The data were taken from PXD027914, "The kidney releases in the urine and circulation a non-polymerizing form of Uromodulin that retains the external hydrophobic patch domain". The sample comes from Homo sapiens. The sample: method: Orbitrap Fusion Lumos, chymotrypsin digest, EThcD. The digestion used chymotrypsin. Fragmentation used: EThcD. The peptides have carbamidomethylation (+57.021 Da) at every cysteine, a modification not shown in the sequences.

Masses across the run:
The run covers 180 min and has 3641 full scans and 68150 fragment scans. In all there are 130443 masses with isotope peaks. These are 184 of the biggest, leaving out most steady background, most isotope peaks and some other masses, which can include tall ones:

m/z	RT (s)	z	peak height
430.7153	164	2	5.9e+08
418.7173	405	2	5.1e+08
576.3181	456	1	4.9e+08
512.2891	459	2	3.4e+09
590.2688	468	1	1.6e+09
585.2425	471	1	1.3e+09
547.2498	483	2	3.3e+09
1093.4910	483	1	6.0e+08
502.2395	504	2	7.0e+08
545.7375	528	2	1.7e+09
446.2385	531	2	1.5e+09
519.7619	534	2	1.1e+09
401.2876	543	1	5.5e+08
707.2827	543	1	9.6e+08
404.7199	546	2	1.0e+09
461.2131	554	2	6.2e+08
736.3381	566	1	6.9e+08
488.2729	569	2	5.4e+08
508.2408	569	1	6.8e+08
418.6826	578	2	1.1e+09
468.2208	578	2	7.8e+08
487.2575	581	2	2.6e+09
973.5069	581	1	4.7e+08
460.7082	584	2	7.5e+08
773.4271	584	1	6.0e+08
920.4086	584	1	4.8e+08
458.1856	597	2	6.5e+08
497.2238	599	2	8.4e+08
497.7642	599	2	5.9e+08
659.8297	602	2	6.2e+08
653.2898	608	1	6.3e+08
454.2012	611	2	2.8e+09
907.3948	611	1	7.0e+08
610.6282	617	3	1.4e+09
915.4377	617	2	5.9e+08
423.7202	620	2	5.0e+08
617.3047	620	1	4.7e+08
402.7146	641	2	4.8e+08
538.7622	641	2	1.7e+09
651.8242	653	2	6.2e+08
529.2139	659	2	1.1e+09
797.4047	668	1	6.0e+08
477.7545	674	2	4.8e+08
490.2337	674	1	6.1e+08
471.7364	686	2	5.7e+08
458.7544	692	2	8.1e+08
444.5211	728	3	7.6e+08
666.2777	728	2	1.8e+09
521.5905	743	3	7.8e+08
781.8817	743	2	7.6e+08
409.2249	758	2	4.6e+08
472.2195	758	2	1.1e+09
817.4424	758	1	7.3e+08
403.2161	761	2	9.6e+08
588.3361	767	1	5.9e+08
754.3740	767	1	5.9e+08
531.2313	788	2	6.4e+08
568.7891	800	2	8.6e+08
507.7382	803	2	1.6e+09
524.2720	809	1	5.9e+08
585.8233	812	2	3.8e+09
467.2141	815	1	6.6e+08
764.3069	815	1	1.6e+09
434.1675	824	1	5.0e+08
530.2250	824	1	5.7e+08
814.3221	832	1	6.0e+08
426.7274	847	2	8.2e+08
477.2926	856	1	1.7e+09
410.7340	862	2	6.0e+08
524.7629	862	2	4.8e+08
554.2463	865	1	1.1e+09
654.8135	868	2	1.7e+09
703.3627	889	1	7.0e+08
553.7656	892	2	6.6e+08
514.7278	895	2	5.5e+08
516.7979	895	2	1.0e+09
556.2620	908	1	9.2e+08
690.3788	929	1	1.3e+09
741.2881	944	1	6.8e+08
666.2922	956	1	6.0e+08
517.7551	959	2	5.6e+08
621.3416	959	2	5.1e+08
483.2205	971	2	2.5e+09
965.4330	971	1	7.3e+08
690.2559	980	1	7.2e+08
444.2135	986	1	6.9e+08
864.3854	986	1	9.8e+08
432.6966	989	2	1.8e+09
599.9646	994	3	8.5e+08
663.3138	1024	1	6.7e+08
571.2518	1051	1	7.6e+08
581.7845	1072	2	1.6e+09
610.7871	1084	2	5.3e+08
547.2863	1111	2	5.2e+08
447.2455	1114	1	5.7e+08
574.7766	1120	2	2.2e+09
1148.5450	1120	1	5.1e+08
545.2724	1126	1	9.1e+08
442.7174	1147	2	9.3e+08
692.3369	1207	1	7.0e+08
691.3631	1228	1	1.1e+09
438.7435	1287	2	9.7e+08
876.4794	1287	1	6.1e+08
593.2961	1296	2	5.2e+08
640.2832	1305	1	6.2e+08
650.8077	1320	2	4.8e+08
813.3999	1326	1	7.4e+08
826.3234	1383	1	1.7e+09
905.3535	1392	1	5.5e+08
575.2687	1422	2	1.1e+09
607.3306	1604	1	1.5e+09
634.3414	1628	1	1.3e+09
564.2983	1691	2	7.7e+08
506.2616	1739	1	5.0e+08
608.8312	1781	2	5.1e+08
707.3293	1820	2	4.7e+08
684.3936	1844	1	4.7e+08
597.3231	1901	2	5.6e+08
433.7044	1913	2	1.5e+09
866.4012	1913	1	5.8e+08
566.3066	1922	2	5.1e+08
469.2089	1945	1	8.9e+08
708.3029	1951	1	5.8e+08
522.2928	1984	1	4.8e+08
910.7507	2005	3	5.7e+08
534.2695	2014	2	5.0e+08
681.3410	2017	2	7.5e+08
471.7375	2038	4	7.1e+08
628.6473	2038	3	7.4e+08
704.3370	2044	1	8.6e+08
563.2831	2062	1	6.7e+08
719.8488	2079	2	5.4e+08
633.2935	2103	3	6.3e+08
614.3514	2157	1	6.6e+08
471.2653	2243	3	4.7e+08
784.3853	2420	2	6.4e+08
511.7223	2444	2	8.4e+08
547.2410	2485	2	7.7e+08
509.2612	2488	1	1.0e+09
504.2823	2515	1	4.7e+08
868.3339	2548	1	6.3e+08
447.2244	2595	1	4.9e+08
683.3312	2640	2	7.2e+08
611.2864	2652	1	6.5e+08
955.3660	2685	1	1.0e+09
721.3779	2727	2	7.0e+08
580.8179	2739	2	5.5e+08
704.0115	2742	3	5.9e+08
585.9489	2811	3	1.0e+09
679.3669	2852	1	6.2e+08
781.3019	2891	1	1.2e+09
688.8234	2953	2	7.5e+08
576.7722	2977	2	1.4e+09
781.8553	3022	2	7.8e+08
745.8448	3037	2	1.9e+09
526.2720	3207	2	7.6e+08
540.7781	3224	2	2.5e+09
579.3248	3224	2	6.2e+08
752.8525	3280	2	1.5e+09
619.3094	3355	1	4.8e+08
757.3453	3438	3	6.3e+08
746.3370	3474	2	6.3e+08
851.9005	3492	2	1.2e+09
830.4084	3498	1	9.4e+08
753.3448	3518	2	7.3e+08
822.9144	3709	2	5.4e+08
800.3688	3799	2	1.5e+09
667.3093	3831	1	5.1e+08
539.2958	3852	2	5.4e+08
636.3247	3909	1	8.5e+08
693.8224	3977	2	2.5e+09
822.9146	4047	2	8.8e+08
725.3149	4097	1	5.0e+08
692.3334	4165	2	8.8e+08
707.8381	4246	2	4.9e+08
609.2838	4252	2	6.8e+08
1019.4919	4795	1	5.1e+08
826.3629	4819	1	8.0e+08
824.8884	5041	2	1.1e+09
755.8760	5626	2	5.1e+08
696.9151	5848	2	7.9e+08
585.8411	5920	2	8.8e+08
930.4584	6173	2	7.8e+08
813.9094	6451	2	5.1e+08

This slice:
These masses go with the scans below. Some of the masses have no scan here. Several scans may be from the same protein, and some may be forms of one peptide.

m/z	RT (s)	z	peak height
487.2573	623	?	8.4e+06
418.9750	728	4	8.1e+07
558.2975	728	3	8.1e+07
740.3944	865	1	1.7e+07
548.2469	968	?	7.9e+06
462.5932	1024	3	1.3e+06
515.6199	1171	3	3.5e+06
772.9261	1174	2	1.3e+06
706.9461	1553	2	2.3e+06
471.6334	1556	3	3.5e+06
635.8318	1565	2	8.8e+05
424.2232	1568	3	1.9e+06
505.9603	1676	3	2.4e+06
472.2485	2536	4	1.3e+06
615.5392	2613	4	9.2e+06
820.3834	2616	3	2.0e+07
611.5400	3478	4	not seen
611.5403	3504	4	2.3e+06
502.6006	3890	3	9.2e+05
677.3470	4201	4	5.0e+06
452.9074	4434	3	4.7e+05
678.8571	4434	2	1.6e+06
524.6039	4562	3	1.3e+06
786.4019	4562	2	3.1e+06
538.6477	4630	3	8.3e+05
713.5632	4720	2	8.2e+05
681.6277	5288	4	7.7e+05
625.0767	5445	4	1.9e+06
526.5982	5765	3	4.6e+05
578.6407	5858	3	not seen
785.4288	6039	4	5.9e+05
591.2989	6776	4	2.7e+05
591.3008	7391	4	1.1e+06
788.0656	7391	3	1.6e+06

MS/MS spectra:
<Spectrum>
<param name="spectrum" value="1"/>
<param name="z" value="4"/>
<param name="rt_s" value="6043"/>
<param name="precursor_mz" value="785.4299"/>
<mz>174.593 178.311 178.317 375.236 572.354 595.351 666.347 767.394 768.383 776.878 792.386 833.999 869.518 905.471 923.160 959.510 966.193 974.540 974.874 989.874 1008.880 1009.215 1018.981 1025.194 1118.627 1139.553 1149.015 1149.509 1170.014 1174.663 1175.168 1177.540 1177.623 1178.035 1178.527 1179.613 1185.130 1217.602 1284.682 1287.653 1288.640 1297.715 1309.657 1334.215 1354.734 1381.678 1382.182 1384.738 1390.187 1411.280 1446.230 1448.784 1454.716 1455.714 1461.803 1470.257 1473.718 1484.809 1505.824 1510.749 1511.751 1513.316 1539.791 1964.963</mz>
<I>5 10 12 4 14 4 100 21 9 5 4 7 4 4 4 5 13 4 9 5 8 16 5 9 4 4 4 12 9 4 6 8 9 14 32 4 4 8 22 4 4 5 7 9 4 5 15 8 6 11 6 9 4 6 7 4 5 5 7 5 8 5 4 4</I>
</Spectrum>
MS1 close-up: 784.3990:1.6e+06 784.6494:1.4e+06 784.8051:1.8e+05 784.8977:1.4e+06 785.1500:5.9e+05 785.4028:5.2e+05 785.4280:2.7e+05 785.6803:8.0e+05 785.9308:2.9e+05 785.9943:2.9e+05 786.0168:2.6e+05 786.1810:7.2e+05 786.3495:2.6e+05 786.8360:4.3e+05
What it could be:
  NSTLNTSGLVPEGDALPIPGAHRPGVVTKAGL | 0.90
Source protein: Cytosolic 10-formyltetrahydrofolate dehydrogenase (ALDH1L1, O75891)
Fragment ions:
1284.68: c26²⁺
1009.22: y31³⁺ 13C
572.35: z6
966.19: c29³⁺
1334.22: c27²⁺
1448.78: c29²⁺
974.87: z30³⁺ 13C
1384.74: c28²⁺
1008.88: y31³⁺
834.00: z17²⁺
1175.17: z24²⁺ 13C
989.87: c30³⁺
1473.72: c15
869.52: z18²⁺
1287.65: c13
974.54: z30³⁺
792.39: c8
595.35: z12²⁺
905.47: c9
1174.66: z24²⁺

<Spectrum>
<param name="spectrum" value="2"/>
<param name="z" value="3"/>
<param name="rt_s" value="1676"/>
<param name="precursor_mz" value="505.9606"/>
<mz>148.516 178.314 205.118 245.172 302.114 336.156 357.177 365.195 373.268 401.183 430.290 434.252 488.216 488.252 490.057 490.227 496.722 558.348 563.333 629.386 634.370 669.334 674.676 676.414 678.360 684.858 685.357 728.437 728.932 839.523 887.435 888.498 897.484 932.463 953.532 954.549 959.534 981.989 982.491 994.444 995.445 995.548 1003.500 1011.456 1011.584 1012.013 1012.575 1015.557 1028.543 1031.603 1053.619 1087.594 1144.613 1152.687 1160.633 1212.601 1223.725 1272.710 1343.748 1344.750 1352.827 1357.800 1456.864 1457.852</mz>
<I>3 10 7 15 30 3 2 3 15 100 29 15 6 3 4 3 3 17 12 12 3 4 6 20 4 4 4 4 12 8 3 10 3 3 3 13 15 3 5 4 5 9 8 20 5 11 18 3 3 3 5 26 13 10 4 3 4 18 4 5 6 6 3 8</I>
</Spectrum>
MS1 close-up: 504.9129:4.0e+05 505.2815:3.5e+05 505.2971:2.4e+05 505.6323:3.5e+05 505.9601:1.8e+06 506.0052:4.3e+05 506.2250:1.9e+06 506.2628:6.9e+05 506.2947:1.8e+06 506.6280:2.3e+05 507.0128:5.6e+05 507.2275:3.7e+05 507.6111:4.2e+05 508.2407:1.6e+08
What it could be:
  RAKGQALPDVVAKY | 0.99
Source protein: Cytosolic 10-formyltetrahydrofolate dehydrogenase (ALDH1L1, O75891)
Fragment ions:
430.29: c4
1087.59: z10
676.41: c13²⁺
1272.71: z12
558.35: c5
373.27: c3
245.17: c2
959.53: z9
954.55: c9
1144.61: z11
629.39: c6
563.33: z5
888.50: z8
1152.69: c11
839.52: c8
1344.75: z13+H
1053.62: c10
1223.73: c12
1343.75: z13
678.36: z6
1160.63: y11
365.20: z3

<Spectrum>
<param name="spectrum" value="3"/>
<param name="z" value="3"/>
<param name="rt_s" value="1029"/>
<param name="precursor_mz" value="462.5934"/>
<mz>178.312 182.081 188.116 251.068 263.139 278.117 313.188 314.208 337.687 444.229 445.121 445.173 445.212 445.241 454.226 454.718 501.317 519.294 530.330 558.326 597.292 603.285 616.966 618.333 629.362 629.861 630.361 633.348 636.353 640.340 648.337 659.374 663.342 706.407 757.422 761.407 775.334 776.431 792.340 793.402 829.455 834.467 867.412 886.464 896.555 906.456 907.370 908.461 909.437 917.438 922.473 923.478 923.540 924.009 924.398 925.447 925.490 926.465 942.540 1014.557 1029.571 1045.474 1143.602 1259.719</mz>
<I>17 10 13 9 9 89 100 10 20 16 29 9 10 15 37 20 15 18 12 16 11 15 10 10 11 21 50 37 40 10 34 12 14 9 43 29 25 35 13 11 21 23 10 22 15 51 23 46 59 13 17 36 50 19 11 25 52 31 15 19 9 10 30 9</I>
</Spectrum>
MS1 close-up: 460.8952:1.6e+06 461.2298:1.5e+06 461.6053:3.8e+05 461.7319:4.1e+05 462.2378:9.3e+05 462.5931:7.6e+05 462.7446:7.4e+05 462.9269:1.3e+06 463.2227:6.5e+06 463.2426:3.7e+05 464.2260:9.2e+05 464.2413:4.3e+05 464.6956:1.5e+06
What it could be:
  (pyro)-QKTSLAQEKEKL | 0.99
Source protein: Glutamyl aminopeptidase (ENPEP, Q07075)
Fragment ions:
313.19: a3
630.36: z5
757.42: c7
636.35: c11²⁺
1143.60: c10
886.46: c8
829.46: z7
629.86: z11²⁺
1014.56: c9
558.33: c5
445.24: c4
942.54: z8
501.32: z4
629.36: c6
1259.72: z11+H
1029.57: z9

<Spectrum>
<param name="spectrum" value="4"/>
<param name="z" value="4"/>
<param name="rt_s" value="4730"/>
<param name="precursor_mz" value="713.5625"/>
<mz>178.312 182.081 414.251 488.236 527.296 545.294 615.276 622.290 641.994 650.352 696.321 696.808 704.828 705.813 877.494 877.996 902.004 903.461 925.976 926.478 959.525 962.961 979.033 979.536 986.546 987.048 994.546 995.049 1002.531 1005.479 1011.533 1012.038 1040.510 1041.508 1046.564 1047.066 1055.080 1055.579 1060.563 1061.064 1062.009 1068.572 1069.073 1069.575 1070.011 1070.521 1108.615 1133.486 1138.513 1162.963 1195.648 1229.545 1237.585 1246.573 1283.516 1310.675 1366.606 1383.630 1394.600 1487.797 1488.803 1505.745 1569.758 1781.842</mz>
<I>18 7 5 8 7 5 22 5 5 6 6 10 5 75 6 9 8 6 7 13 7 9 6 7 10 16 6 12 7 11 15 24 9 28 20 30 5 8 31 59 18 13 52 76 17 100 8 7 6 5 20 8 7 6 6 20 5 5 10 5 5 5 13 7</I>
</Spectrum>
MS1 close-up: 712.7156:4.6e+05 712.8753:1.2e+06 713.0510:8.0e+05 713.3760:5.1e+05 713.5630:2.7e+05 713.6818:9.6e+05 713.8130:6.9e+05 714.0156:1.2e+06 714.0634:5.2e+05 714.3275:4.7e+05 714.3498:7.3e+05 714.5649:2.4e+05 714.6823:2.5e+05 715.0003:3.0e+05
What it could be: unknown

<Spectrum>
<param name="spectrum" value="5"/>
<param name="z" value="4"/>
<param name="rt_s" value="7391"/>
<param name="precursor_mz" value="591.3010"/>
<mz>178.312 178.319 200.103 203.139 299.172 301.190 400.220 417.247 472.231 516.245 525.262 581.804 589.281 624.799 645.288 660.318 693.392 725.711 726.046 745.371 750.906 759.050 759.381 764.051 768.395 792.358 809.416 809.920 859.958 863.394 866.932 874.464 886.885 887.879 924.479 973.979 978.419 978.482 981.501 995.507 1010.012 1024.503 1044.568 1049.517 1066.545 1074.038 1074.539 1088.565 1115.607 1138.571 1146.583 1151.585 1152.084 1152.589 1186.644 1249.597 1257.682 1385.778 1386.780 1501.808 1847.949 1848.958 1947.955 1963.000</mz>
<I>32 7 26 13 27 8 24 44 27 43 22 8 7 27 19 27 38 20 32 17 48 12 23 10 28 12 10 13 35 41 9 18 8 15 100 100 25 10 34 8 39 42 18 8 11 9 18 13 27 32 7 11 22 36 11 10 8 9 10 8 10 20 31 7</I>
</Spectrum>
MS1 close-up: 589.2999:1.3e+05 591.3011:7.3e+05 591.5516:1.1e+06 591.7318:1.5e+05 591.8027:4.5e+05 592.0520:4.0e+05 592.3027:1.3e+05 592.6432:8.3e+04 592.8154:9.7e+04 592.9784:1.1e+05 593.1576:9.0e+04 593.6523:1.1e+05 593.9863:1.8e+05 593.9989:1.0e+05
What it could be:
  AQVTDVDKAVAAAKDAFENGRW | 0.99
Source protein: Cytosolic 10-formyltetrahydrofolate dehydrogenase (ALDH1L1, O75891)
Fragment ions:
924.48: y17²⁺
973.98: z18²⁺
750.91: c15²⁺
417.25: c4
516.25: z4
1024.50: z19²⁺
863.39: z7
1010.01: c20²⁺
693.39: c14²⁺
1152.59: b12-NH3
859.96: c17²⁺
981.50: c19²⁺
726.05: c21³⁺ 13C
1947.96: z18+H
299.17: b3
1115.61: c11
624.80: z11²⁺
660.32: z12²⁺
200.10: b2
978.42: z8
400.22: b4
759.38: z21³⁺ 13C
725.71: c21³⁺
1848.96: y17 13C
645.29: z5
1074.54: z20²⁺ 13C
874.46: c8
1044.57: c10
745.37: z14²⁺
809.92: z15²⁺ 13C
759.05: z21³⁺
792.36: z6
1186.64: c12
809.42: z15²⁺
1249.60: z11+H
1847.95: y17
1386.78: c14 13C
1074.04: z20²⁺
1385.78: c14
866.93: z16²⁺
1257.68: c13
589.28: z10²⁺

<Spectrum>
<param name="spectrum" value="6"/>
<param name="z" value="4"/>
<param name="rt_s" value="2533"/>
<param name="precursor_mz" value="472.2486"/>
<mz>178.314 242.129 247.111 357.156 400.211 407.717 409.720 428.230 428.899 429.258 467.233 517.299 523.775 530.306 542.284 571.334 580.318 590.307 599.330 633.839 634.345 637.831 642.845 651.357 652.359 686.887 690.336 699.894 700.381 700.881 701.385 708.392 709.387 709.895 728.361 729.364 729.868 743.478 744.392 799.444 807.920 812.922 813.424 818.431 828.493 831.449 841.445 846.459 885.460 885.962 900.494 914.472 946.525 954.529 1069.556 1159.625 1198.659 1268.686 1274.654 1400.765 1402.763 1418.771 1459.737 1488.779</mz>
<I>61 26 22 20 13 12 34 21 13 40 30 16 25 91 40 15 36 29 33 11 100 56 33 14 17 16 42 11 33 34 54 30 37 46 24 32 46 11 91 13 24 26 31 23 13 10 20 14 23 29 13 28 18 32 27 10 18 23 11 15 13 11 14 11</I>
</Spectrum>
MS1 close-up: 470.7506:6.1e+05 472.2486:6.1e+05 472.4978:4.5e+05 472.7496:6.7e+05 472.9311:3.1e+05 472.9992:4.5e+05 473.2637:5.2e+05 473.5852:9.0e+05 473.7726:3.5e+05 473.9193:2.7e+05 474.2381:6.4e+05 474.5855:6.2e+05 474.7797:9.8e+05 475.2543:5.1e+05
What it could be:
  TGPRTCKDLLDRGHFL | 0.99
Source protein: Ficolin-2 (FCN2, Q15485)
Fragment ions:
530.31: c5
637.83: c11²⁺
729.87: z12²⁺
690.34: c6
429.26: c4
542.28: c14³⁺
580.32: c10²⁺
409.72: c7²⁺
599.33: z10²⁺
954.53: z8
729.36: y12-NH3²⁺
813.42: c14²⁺ 13C
467.23: c8²⁺
590.31: z15³⁺
1069.56: z9
812.92: c14²⁺
523.78: c9²⁺
728.36: z6
807.92: z13²⁺
818.43: c7
841.45: z7
1198.66: z10+H
1459.74: z12+H
400.21: z3
1274.65: c11
1159.63: c10

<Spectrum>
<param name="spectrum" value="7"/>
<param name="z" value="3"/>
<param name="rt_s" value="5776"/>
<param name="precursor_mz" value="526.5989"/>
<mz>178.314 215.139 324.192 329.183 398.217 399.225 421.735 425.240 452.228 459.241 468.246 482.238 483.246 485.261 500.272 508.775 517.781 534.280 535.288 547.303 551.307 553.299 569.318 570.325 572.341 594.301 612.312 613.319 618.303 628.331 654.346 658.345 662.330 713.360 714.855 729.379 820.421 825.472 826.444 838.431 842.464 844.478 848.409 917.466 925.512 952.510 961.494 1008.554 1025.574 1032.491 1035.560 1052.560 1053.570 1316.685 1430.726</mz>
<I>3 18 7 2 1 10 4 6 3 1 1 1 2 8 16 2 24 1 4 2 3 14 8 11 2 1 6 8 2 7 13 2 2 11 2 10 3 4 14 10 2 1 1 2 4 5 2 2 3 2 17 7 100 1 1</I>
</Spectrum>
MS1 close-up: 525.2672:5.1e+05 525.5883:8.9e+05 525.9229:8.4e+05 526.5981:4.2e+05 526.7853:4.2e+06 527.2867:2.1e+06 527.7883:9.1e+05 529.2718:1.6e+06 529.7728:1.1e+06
What it could be:
  RMLEDWIKPENF | 0.90
Source protein: Glutamyl aminopeptidase (ENPEP, Q07075)
Fragment ions:
547.30: c4
1032.49: z8
662.33: c5
917.47: z7
961.49: c7
658.35: c10²⁺
618.30: z5
459.24: z7²⁺
848.41: c6

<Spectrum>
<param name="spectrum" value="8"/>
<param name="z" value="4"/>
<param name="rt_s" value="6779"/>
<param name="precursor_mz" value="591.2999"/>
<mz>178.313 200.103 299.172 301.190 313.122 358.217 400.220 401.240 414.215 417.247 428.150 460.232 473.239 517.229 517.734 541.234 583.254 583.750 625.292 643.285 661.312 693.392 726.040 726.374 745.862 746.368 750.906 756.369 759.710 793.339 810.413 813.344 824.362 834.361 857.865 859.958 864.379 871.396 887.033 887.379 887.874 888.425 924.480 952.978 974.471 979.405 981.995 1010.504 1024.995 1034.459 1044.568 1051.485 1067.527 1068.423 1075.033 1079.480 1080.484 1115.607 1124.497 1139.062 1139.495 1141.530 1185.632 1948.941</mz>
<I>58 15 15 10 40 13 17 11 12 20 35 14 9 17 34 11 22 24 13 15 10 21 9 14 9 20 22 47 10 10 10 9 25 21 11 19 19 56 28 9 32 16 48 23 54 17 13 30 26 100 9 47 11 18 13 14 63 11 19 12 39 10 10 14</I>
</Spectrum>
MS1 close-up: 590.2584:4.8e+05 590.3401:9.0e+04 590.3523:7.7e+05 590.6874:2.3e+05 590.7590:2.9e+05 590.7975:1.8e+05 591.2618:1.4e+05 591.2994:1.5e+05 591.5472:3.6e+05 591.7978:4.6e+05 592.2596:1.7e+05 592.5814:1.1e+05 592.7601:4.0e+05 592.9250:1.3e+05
Same precursor as scan 5, but 10 min earlier. Recurring here: scan 5's b4, c4, c10, c11, c14²⁺, c15²⁺, c17²⁺ and y17²⁺.
What it could be:
  AQVTDVDKAVAAAKDAFENGRW | 0.90
Source protein: Cytosolic 10-formyltetrahydrofolate dehydrogenase (ALDH1L1, O75891)
Fragment ions:
924.48: y17²⁺
750.91: c15²⁺
693.39: c14²⁺
417.25: c4
746.37: c7
859.96: c17²⁺
400.22: b4
200.10: b2
299.17: b3
982.00: y18²⁺
1115.61: c11
661.31: y5
1185.63: c12-H
1044.57: c10

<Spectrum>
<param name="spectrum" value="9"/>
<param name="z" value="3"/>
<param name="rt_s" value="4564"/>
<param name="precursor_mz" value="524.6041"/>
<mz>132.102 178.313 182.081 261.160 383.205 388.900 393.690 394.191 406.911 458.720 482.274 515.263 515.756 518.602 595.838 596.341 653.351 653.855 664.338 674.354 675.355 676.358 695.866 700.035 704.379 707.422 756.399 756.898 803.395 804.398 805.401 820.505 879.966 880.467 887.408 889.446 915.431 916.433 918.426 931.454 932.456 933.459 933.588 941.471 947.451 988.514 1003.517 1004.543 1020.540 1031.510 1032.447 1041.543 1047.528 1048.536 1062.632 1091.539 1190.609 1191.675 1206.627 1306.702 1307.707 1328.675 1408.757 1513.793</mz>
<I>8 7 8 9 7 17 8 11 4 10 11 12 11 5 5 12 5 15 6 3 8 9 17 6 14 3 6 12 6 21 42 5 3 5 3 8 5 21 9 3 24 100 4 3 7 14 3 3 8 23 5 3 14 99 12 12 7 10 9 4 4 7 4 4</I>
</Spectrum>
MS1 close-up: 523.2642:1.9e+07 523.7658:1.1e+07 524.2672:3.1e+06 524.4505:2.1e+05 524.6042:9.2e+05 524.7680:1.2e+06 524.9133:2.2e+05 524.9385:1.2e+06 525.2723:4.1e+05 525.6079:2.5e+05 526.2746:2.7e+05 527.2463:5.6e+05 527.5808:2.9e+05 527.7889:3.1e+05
What it could be:
  DLHVKPLLEEDTY | 0.99
Source protein: Glutamyl aminopeptidase (ENPEP, Q07075)
Fragment ions:
695.87: b12²⁺
653.86: c11²⁺
704.38: c12²⁺
596.34: c10²⁺
1062.63: c9
1091.54: z9
482.27: c4
1191.68: c10
1206.63: y10
182.08: y1
1190.61: z10
1328.68: z11+H
383.21: c3
664.34: z11²⁺
820.51: c7
518.60: p-H2O³⁺
1307.71: c11 13C
1306.70: c11
933.59: c8
707.42: c6

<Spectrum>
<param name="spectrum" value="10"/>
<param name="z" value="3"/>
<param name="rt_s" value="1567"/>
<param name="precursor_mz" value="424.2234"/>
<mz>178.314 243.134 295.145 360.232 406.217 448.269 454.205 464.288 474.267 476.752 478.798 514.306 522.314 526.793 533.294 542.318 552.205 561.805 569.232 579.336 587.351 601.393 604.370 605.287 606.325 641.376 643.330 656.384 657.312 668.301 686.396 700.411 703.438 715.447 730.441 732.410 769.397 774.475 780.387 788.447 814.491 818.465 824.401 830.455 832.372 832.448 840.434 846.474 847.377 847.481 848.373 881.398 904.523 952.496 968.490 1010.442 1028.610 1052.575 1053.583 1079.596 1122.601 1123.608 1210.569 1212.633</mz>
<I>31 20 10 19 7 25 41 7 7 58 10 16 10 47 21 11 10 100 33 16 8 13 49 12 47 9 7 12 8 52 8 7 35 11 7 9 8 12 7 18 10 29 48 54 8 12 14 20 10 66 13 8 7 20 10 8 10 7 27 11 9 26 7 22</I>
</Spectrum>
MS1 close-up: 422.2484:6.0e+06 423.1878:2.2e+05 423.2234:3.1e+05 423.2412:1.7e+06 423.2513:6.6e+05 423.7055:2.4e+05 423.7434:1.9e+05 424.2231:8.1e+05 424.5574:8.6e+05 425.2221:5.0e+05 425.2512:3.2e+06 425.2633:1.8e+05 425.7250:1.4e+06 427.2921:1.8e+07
What it could be:
  SDHPDVRKIGF | 0.99
Source protein: Cytosolic 10-formyltetrahydrofolate dehydrogenase (ALDH1L1, O75891)
Fragment ions:
561.81: c10²⁺
476.75: c8²⁺
668.30: c6
604.37: z5
824.40: c7
526.79: z9²⁺
454.21: c4
703.44: z6
569.23: c5
818.47: z7
1053.58: z9+H
448.27: z4
533.29: c9²⁺
952.50: c8
360.23: y6²⁺
552.21: b5
1122.60: c10
1052.58: z9
464.29: y4

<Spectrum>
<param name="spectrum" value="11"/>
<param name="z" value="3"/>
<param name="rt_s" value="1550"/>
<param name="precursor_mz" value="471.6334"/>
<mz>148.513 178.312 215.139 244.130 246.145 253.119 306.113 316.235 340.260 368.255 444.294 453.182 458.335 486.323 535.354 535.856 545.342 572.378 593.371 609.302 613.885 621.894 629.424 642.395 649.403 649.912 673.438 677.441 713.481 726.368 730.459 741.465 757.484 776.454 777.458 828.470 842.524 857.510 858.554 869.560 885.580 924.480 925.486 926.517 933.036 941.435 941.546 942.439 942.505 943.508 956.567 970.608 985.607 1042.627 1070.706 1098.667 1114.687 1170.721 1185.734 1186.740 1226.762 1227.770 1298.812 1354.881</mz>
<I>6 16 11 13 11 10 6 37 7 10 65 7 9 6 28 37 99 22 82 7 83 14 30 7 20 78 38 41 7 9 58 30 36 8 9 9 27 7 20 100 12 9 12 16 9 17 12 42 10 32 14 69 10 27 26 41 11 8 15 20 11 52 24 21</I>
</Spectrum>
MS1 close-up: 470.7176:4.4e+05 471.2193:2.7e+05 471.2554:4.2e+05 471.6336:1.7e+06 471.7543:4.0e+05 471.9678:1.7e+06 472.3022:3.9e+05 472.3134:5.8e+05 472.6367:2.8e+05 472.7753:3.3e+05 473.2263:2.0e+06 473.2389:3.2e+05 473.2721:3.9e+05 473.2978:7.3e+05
What it could be:
  VAKQTKGKIVDLL | 0.99
Source protein: Plasma serine protease inhibitor (SERPINA5, P05154)
Fragment ions:
869.56: z8
545.34: c5
613.89: z11²⁺
593.37: c11²⁺
649.91: c12²⁺
970.61: z9
444.29: c4
730.46: c7
1227.77: z11+H
1098.67: z10
673.44: c6
535.86: c10²⁺
316.24: c3
757.48: y7
741.47: z7
1070.71: c10
1298.81: c12
649.40: z12²⁺
1186.74: c11 13C
858.55: c8
1185.73: c11
621.89: y11²⁺
885.58: y8
1114.69: y10
1226.76: z11
486.32: c9²⁺

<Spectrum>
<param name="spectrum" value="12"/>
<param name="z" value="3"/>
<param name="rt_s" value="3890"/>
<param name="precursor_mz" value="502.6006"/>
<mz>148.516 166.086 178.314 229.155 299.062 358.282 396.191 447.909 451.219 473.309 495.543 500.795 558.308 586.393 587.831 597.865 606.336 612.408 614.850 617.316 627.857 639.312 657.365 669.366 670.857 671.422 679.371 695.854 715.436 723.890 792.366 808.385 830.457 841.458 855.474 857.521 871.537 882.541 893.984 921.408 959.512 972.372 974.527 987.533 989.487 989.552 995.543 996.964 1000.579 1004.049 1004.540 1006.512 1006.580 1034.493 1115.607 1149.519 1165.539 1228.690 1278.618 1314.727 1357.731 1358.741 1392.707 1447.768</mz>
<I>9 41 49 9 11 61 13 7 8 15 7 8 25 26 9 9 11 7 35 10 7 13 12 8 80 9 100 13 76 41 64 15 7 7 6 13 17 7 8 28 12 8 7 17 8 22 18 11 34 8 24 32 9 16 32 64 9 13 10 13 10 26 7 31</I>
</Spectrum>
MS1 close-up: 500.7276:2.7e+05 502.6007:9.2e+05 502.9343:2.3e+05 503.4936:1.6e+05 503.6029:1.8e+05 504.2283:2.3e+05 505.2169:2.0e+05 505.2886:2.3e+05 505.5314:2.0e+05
What it could be:
  TKVLQQPSTDLEF | 0.85
Source protein: Glutaredoxin domain-containing cysteine-rich protein 1 (GRXCR1, A8MXD5)
Fragment ions:
679.37: c12²⁺
670.86: b12²⁺
166.09: y1
614.85: c11²⁺
1000.58: c9
1115.61: c10
558.31: c10²⁺
1228.69: c11
606.34: b11²⁺
1357.73: c12
500.80: c9²⁺

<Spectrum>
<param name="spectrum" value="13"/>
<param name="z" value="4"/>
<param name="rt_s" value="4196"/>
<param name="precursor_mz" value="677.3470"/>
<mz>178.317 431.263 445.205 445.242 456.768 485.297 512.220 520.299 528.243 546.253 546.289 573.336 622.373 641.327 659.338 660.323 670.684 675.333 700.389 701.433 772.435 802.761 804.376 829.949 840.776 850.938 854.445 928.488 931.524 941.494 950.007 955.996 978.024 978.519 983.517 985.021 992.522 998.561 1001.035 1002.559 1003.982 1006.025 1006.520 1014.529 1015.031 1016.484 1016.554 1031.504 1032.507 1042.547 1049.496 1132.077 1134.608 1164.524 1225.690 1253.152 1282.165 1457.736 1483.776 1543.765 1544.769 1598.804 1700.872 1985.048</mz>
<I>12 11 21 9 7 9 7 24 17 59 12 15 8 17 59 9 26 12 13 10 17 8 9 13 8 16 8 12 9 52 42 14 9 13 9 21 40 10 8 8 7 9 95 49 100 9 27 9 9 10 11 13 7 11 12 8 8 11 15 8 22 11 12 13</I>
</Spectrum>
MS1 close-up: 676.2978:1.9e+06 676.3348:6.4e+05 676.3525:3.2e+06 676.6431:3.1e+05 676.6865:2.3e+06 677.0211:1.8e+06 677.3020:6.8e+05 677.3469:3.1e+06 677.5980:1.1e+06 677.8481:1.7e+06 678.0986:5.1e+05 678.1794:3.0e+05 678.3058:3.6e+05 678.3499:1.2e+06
What it could be:
  EGIQKKETAKINWDQPAEAIHNW | 0.90
Source protein: Cytosolic 10-formyltetrahydrofolate dehydrogenase (ALDH1L1, O75891)
Fragment ions:
772.44: c13²⁺
573.34: c5
978.52: c17²⁺ 13C
1132.08: z19²⁺
829.95: c14²⁺
1049.50: z9
1164.52: z10
1042.55: c18²⁺
701.43: c6
978.02: c17²⁺
931.52: c8
445.24: c4
622.37: c11²⁺
840.78: y21³⁺
1002.56: c9
854.45: z22³⁺
1003.98: z17²⁺
1134.61: c20²⁺

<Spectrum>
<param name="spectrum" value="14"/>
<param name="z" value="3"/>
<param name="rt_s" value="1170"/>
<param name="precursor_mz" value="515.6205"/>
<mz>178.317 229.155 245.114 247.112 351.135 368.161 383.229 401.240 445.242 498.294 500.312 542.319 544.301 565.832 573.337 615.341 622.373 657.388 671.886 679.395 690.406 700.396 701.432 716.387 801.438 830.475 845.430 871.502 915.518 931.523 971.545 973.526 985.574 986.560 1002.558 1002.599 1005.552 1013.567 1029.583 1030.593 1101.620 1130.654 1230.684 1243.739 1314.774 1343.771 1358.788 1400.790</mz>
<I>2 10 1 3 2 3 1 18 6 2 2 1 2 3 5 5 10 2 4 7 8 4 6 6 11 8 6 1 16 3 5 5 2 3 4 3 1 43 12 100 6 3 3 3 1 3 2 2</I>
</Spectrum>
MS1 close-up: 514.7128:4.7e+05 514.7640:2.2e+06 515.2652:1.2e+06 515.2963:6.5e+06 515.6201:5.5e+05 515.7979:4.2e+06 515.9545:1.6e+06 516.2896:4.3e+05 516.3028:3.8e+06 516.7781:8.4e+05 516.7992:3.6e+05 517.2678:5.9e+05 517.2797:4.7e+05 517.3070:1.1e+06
Relative to scan 13, this peptide measures about 1161.52 Da lighter. The peaks in common include scan 13's c4, c5, c6, c8, c9 and c11²⁺.
What it could be:
  EGIQKKETAKINW | 0.99
Source protein: Cytosolic 10-formyltetrahydrofolate dehydrogenase (ALDH1L1, O75891)
Fragment ions:
622.37: c11²⁺
830.48: c7
679.40: c12²⁺
1101.62: z9
716.39: z6
701.43: c6
845.43: z7
445.24: c4
573.34: c5
973.53: z8
615.34: z5
671.89: z11²⁺
1002.56: c9
700.40: z12²⁺
931.52: c8
1130.65: c10
1343.77: z11+H
1243.74: c11
565.83: c10²⁺
1230.68: z10+H
1400.79: z12+H
1358.79: y11
544.30: z4

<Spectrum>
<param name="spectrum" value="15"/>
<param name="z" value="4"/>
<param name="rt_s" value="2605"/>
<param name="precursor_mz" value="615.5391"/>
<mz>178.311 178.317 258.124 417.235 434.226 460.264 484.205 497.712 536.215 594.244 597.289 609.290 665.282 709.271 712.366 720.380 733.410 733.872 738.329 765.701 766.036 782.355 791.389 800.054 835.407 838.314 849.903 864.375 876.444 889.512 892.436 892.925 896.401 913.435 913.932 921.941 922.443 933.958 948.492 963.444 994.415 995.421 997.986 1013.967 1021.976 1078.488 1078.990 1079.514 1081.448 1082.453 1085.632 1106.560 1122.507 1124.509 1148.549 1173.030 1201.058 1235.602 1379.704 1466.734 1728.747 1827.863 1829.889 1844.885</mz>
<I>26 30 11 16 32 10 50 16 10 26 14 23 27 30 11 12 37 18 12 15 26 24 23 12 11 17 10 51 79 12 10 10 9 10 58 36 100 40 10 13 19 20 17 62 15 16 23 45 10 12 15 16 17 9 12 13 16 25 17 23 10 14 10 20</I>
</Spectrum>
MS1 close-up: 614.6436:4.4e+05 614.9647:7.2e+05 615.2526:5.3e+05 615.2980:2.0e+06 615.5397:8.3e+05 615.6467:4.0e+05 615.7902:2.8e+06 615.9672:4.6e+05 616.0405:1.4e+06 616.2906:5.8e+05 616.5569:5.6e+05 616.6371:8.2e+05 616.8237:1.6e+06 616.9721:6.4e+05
What it could be:
  VTSETVVRVPM(ox)M(ox)SREDQYHY | 0.99
Source protein: Plasma serine protease inhibitor (SERPINA5, P05154)
Fragment ions:
876.44: c15²⁺
1013.97: z16²⁺
864.38: z13²⁺
1079.51: c18²⁺
933.96: c16²⁺
733.41: c7
434.23: c4
709.27: z5
594.24: z4
766.04: c19³⁺ 13C
1078.99: z17²⁺ 13C
1466.73: c13
995.42: z7+H
994.42: z7
733.87: c13²⁺
997.99: c17²⁺
838.31: z6
1379.70: c12
1078.49: z17²⁺
497.71: z7²⁺
765.70: c19³⁺
1021.98: y16²⁺
1085.63: c10
963.44: z15²⁺
889.51: c8
1082.45: z8+H
1081.45: z8
1728.75: z13+H

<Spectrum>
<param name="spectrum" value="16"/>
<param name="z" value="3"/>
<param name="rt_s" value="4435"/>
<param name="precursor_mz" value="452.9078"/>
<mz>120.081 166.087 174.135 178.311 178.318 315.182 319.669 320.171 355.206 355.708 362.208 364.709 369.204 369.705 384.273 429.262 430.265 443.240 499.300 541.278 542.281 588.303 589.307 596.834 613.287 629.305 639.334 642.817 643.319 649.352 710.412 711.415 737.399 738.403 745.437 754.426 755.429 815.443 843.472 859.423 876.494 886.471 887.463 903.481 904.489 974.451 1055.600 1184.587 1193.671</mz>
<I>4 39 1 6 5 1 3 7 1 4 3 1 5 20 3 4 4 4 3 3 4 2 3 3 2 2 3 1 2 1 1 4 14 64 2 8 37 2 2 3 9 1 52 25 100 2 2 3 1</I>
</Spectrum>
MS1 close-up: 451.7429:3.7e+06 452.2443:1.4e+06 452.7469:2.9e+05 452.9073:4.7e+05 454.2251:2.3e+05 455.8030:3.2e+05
What it could be:
  RLPDFVNPVHY | 0.90
Source protein: Glutamyl aminopeptidase (ENPEP, Q07075)
Fragment ions:
355.71: b6-H2O²⁺
120.08: imm. F
596.83: c10²⁺
499.30: c4
384.27: c3
1184.59: z10
859.42: z7
745.44: c6
974.45: z8
613.29: z5
629.31: y5
1055.60: c9
174.14: c1
364.71: b6²⁺

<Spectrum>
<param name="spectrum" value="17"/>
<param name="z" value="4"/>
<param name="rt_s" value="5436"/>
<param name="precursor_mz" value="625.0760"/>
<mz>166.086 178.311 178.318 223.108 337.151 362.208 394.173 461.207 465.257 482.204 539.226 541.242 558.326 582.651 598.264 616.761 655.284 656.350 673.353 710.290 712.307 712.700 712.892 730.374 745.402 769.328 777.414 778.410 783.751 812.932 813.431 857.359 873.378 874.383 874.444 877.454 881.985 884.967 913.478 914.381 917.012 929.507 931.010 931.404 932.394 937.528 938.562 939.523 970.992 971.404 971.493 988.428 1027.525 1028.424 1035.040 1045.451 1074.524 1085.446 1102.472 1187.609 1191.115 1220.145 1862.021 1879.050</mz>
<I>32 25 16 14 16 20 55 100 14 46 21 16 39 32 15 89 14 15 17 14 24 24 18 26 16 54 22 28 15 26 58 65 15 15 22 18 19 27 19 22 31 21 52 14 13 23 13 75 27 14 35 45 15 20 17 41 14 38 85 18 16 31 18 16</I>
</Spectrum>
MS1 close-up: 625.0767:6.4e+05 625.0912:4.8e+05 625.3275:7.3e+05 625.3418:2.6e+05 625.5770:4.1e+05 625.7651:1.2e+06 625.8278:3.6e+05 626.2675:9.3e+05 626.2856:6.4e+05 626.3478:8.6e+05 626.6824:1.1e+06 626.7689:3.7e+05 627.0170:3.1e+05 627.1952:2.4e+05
What it could be:
  TVPDKDGKADPLGLEAEKDGVPVF | 0.99
Source protein: Cytosolic 10-formyltetrahydrofolate dehydrogenase (ALDH1L1, O75891)
Fragment ions:
558.33: c5
971.49: z19²⁺ 13C
166.09: y1
884.97: z17²⁺
970.99: z19²⁺
730.37: c7
812.93: c16²⁺
712.70: b21³⁺
777.41: c15²⁺
874.44: z8
929.51: c9
362.21: y3
913.48: z18²⁺
1187.61: z11
877.45: c17²⁺
712.89: c14²⁺
1035.04: z20²⁺
673.35: c6
745.40: z7
656.35: c13²⁺
783.75: c23³⁺
1074.52: z10
465.26: c9²⁺

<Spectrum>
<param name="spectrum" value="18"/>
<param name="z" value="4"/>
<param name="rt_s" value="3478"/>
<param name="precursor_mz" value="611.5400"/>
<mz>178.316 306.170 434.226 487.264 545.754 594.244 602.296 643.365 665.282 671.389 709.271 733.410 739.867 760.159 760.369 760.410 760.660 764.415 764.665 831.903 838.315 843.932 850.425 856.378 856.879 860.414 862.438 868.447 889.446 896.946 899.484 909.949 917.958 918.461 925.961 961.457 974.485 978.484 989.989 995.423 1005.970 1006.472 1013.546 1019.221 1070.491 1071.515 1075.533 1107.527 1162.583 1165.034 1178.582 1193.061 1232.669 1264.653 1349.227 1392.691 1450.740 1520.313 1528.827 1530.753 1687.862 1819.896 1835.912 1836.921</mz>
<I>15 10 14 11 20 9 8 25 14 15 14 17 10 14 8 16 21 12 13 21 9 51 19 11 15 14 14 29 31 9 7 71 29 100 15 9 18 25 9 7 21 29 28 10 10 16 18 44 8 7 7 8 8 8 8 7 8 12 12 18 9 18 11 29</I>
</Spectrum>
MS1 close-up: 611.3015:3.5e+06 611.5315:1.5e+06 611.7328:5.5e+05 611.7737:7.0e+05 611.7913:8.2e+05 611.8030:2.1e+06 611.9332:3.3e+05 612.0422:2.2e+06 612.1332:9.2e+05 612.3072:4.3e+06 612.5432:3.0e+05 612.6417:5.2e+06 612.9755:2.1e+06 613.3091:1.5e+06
Compared with scan 15, this peptide measures about 16.00 Da lighter. The peaks in common include that scan's c4, c7, z4, z5 and z6. Shifted by that mass, divided by the ion's charge: that scan's c13 to 1450.74, c15²⁺ to 868.45, c16²⁺ to 925.96, c17²⁺ to 989.99, c18²⁺ to 1071.52.
What it could be:
  VTSETVVRVPM(ox)MSREDQYHY | 0.90
  VTSETVVRVPMM(ox)SREDQYHY | 0.05
The site of the modification is ambiguous.
Source protein: Plasma serine protease inhibitor (SERPINA5, P05154)
Fragment ions for the leading candidate:
1006.47: z16²⁺ 13C
868.45: c15²⁺
1005.97: z16²⁺
733.41: c7
1071.52: c18²⁺
925.96: c16²⁺
856.88: z13²⁺ 13C
709.27: z5
434.23: c4
856.38: z13²⁺
1070.49: z17²⁺
594.24: z4
989.99: c17²⁺
838.32: z6
1232.67: c11
760.37: c19³⁺
1450.74: c13
995.42: z7+H

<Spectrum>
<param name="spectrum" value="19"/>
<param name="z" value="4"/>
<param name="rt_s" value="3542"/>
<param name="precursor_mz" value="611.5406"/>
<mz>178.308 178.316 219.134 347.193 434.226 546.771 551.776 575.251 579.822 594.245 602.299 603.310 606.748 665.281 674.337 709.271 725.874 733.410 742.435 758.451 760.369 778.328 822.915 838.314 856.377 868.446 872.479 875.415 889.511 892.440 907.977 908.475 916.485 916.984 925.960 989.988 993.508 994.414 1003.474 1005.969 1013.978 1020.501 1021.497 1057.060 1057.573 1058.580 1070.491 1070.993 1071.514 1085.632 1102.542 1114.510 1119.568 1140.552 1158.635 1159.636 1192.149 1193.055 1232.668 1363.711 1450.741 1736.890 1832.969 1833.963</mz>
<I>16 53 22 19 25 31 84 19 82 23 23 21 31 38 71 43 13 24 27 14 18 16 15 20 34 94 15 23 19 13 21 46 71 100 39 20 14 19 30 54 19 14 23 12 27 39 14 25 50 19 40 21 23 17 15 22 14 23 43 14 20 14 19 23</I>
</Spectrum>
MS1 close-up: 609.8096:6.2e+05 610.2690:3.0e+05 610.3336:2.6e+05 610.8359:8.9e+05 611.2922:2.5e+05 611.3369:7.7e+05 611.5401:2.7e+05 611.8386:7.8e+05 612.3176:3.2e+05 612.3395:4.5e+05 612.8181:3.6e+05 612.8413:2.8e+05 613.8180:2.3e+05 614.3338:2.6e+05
The same precursor as scan 18. Recurring here: scan 18's c18²⁺, c19³⁺, z4, z5, z6, z13²⁺, z16²⁺ and z17²⁺.
What it could be:
  VTSETVVRVPM(ox)MSREDQYHY | 0.95
Source protein: Plasma serine protease inhibitor (SERPINA5, P05154)
Fragment ions:
868.45: c15²⁺
1005.97: z16²⁺
1071.51: c18²⁺
1232.67: c11
709.27: z5
925.96: c16²⁺
856.38: z13²⁺
606.75: z9²⁺
434.23: c4
1070.99: z17²⁺ 13C
733.41: c7
594.25: z4
989.99: c17²⁺
1450.74: c13
838.31: z6
1085.63: c10
1013.98: y16²⁺
994.41: z7
889.51: c8
760.37: c19³⁺
778.33: z12²⁺
872.48: b8
1070.49: z17²⁺
1363.71: c12
725.87: c13²⁺

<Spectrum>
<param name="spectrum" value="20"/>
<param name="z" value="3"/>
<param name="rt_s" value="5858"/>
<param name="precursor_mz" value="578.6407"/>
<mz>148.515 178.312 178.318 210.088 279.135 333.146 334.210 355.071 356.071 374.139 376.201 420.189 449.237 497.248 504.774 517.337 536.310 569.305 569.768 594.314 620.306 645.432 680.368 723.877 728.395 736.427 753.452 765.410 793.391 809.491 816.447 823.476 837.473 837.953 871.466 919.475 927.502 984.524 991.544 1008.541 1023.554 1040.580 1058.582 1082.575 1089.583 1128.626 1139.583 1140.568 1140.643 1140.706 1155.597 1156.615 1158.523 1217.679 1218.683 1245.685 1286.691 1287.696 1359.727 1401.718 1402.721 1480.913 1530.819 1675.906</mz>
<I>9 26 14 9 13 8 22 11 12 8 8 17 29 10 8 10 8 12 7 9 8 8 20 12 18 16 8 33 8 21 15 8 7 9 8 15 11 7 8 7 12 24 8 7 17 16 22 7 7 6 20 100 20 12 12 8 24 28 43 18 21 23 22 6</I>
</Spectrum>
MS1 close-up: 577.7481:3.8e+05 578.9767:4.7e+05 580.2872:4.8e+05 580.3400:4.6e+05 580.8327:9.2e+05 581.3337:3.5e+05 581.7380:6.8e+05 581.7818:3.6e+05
What it could be:
  STKDEVIEAVRNLPY | 0.99
Source protein: Collagen alpha-1(XIV) chain (COL14A1, Q05707)
Fragment ions:
1359.73: c12
765.41: z13²⁺
449.24: c4
1287.70: z11+H
1286.69: z11
334.21: c3
1530.82: z13+H
1402.72: z12+H
680.37: c12²⁺
728.40: b13²⁺
1401.72: z12
1089.58: c10
816.45: z7
919.48: c8
279.14: y2
1058.58: z9
1245.69: c11
376.20: z3

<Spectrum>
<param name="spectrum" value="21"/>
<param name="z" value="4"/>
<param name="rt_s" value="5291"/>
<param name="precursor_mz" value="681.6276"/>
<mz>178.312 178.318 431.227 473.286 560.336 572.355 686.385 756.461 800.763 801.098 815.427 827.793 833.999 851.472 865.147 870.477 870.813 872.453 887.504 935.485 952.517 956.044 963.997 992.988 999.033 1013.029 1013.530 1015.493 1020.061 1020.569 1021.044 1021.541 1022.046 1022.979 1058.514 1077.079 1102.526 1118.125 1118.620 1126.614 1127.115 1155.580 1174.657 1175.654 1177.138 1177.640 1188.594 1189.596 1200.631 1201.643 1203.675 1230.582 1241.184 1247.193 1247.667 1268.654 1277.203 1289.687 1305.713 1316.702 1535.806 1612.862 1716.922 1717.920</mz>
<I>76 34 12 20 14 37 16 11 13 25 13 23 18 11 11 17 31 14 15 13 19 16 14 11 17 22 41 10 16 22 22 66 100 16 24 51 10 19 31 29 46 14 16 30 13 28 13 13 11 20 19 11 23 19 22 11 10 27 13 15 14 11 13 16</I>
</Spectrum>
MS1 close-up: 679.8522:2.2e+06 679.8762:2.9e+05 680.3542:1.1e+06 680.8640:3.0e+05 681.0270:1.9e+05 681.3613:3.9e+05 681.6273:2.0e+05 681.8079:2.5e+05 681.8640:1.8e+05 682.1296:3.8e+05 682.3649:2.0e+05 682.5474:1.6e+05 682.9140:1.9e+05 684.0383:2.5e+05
Compared with scan 1, the neutral mass is about 415.21 Da lighter. The peaks in common include that scan's z6, z17²⁺ and z24²⁺. Shifted by that mass, divided by the ion's charge: that scan's c13 to 872.45 (c9 here), c15 to 1058.51 (c11 here), c26²⁺ to 1077.08 (c22²⁺ here), c27²⁺ to 1126.61 (c23²⁺ here), c28²⁺ to 1177.14 (c24²⁺ here).
What it could be:
  NTSGLVPEGDALPIPGAHRPGVVTKAGL | 0.99
Source protein: Cytosolic 10-formyltetrahydrofolate dehydrogenase (ALDH1L1, O75891)
Fragment ions:
1077.08: c22²⁺
1127.12: c23²⁺ 13C
572.36: z6
1118.62: z23²⁺ 13C
1126.61: c23²⁺
1177.64: c24²⁺ 13C
1058.51: c11
827.79: c25³⁺
1241.18: c25²⁺
1020.57: z21²⁺ 13C
473.29: z5
1118.13: z23²⁺
834.00: z17²⁺
999.03: c20²⁺
1174.66: z24²⁺
686.39: c7
1020.06: z21²⁺
872.45: c9
1535.81: c16
815.43: c8
1177.14: c24²⁺
865.15: z27³⁺
851.47: c26³⁺
1268.65: c13

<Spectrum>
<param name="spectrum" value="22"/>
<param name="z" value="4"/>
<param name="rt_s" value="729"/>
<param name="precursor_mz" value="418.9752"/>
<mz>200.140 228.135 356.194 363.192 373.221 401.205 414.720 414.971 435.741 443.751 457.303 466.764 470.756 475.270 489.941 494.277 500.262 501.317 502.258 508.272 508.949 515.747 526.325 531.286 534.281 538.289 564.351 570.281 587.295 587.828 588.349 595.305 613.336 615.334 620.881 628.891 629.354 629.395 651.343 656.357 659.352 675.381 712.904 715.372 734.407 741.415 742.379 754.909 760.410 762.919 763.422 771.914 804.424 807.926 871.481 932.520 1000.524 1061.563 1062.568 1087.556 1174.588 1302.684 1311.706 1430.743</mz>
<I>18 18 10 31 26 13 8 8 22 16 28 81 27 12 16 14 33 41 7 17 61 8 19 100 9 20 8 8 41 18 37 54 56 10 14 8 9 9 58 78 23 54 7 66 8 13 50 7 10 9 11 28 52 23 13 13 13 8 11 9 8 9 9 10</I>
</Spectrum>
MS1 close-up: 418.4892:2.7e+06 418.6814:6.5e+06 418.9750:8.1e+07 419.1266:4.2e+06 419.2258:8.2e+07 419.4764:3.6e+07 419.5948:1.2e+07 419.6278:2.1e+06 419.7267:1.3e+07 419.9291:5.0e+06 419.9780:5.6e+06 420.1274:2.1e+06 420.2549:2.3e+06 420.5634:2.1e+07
What it could be:
  NLQKSSEKELHRGF | 0.99
Source protein: Plasma serine protease inhibitor (SERPINA5, P05154)
Fragment ions:
531.29: c9²⁺
466.76: c8²⁺
656.36: c11²⁺
715.37: z12²⁺
508.95: c13³⁺
651.34: z11²⁺
613.34: z5
675.38: c6
595.31: y10²⁺
804.42: c7
742.38: z6
501.32: c4
587.30: z10²⁺
588.35: c5
500.26: z8²⁺
363.19: z3
771.91: z13²⁺
373.22: c3
659.35: y11²⁺
435.74: z7²⁺
200.14: a2
228.14: b2
587.83: c10²⁺
508.27: y8²⁺
489.94: c12³⁺
443.75: y7²⁺
1000.52: z8+H
871.48: z7+H
932.52: c8
763.42: c13²⁺ 13C
356.19: b3
1430.74: z12+H
762.92: c13²⁺
1087.56: z9+H
629.35: y5
1302.68: z11+H
1311.71: c11
734.41: c12²⁺
414.97: p-NH3⁴⁺ 13C
414.72: p-NH3⁴⁺
1174.59: z10+H
1061.56: c9

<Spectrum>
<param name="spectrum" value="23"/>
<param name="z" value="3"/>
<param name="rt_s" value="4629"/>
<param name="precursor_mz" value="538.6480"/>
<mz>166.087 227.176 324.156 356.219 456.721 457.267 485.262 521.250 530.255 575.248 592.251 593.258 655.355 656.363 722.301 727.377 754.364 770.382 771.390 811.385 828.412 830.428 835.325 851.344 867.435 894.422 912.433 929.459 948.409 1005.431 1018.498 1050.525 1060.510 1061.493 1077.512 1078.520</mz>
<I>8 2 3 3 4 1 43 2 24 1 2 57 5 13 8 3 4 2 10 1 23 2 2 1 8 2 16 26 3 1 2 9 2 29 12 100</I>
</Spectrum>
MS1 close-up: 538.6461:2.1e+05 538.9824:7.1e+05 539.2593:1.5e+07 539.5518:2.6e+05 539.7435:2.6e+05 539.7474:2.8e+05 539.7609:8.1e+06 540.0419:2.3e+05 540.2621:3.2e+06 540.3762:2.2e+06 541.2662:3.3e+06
What it could be:
  LVKNIQLEDGKMIL | 0.35
Source protein: Cytosolic 10-formyltetrahydrofolate dehydrogenase (ALDH1L1, O75891), if the peptide is right
Fragment ions:
227.18: y2-H2O

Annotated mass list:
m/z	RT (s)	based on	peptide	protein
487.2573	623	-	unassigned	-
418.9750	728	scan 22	NLQKSSEKELHRGF	SERPINA5
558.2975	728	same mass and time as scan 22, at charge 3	NLQKSSEKELHRGF	SERPINA5
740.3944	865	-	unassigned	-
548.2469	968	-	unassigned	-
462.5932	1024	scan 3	(pyro)-QKTSLAQEKEKL	ENPEP
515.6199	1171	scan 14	EGIQKKETAKINW	ALDH1L1
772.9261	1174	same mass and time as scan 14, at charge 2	EGIQKKETAKINW	ALDH1L1
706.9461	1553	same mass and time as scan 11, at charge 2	VAKQTKGKIVDLL	SERPINA5
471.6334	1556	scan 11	VAKQTKGKIVDLL	SERPINA5
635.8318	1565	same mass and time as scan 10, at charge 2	SDHPDVRKIGF	ALDH1L1
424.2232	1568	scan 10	SDHPDVRKIGF	ALDH1L1
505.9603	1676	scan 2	RAKGQALPDVVAKY	ALDH1L1
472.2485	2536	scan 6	TGPRTCKDLLDRGHFL	FCN2
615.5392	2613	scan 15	VTSETVVRVPM(ox)M(ox)SREDQYHY	SERPINA5
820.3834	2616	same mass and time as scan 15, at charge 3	VTSETVVRVPM(ox)M(ox)SREDQYHY	SERPINA5
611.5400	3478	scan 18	VTSETVVRVPM(ox)MSREDQYHY (site uncertain)	SERPINA5
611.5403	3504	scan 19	VTSETVVRVPM(ox)MSREDQYHY	SERPINA5
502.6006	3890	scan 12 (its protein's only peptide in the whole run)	TKVLQQPSTDLEF	GRXCR1 (rests on one peptide)
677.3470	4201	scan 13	EGIQKKETAKINWDQPAEAIHNW	ALDH1L1
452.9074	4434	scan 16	RLPDFVNPVHY	ENPEP
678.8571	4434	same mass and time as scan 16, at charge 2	RLPDFVNPVHY	ENPEP
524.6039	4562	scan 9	DLHVKPLLEEDTY	ENPEP
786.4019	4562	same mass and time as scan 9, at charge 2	DLHVKPLLEEDTY	ENPEP
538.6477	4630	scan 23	LVKNIQLEDGKMIL (only a guess)	ALDH1L1, if the peptide is right
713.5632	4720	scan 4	unassigned	-
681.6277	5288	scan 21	NTSGLVPEGDALPIPGAHRPGVVTKAGL	ALDH1L1
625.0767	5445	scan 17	TVPDKDGKADPLGLEAEKDGVPVF	ALDH1L1
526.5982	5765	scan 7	RMLEDWIKPENF	ENPEP
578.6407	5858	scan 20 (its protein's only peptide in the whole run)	STKDEVIEAVRNLPY	COL14A1 (rests on one peptide)
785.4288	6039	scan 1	NSTLNTSGLVPEGDALPIPGAHRPGVVTKAGL	ALDH1L1
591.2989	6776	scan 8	AQVTDVDKAVAAAKDAFENGRW	ALDH1L1
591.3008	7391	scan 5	AQVTDVDKAVAAAKDAFENGRW	ALDH1L1
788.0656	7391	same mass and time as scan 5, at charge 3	AQVTDVDKAVAAAKDAFENGRW	ALDH1L1

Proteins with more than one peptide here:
- Scans 1, 2, 5, 8, 10, 13, 14, 17 and 21: 8 peptides of Cytosolic 10-formyltetrahydrofolate dehydrogenase (ALDH1L1, O75891). These scans cover residues 31-54, 60-73, 201-223, 246-277, 456-477 and 638-648 of its 902 residues. Scan 23 may belong here too.
- Scans 3, 7, 9 and 16: 4 peptides of Glutamyl aminopeptidase (ENPEP, Q07075). These scans cover residues 92-115, 487-498 and 808-819 of its 957 residues.
- Scans 11, 15, 18, 19 and 22: 3 peptides of Plasma serine protease inhibitor (SERPINA5, P05154). These scans cover residues 98-111, 176-188 and 225-244 of its 406 residues.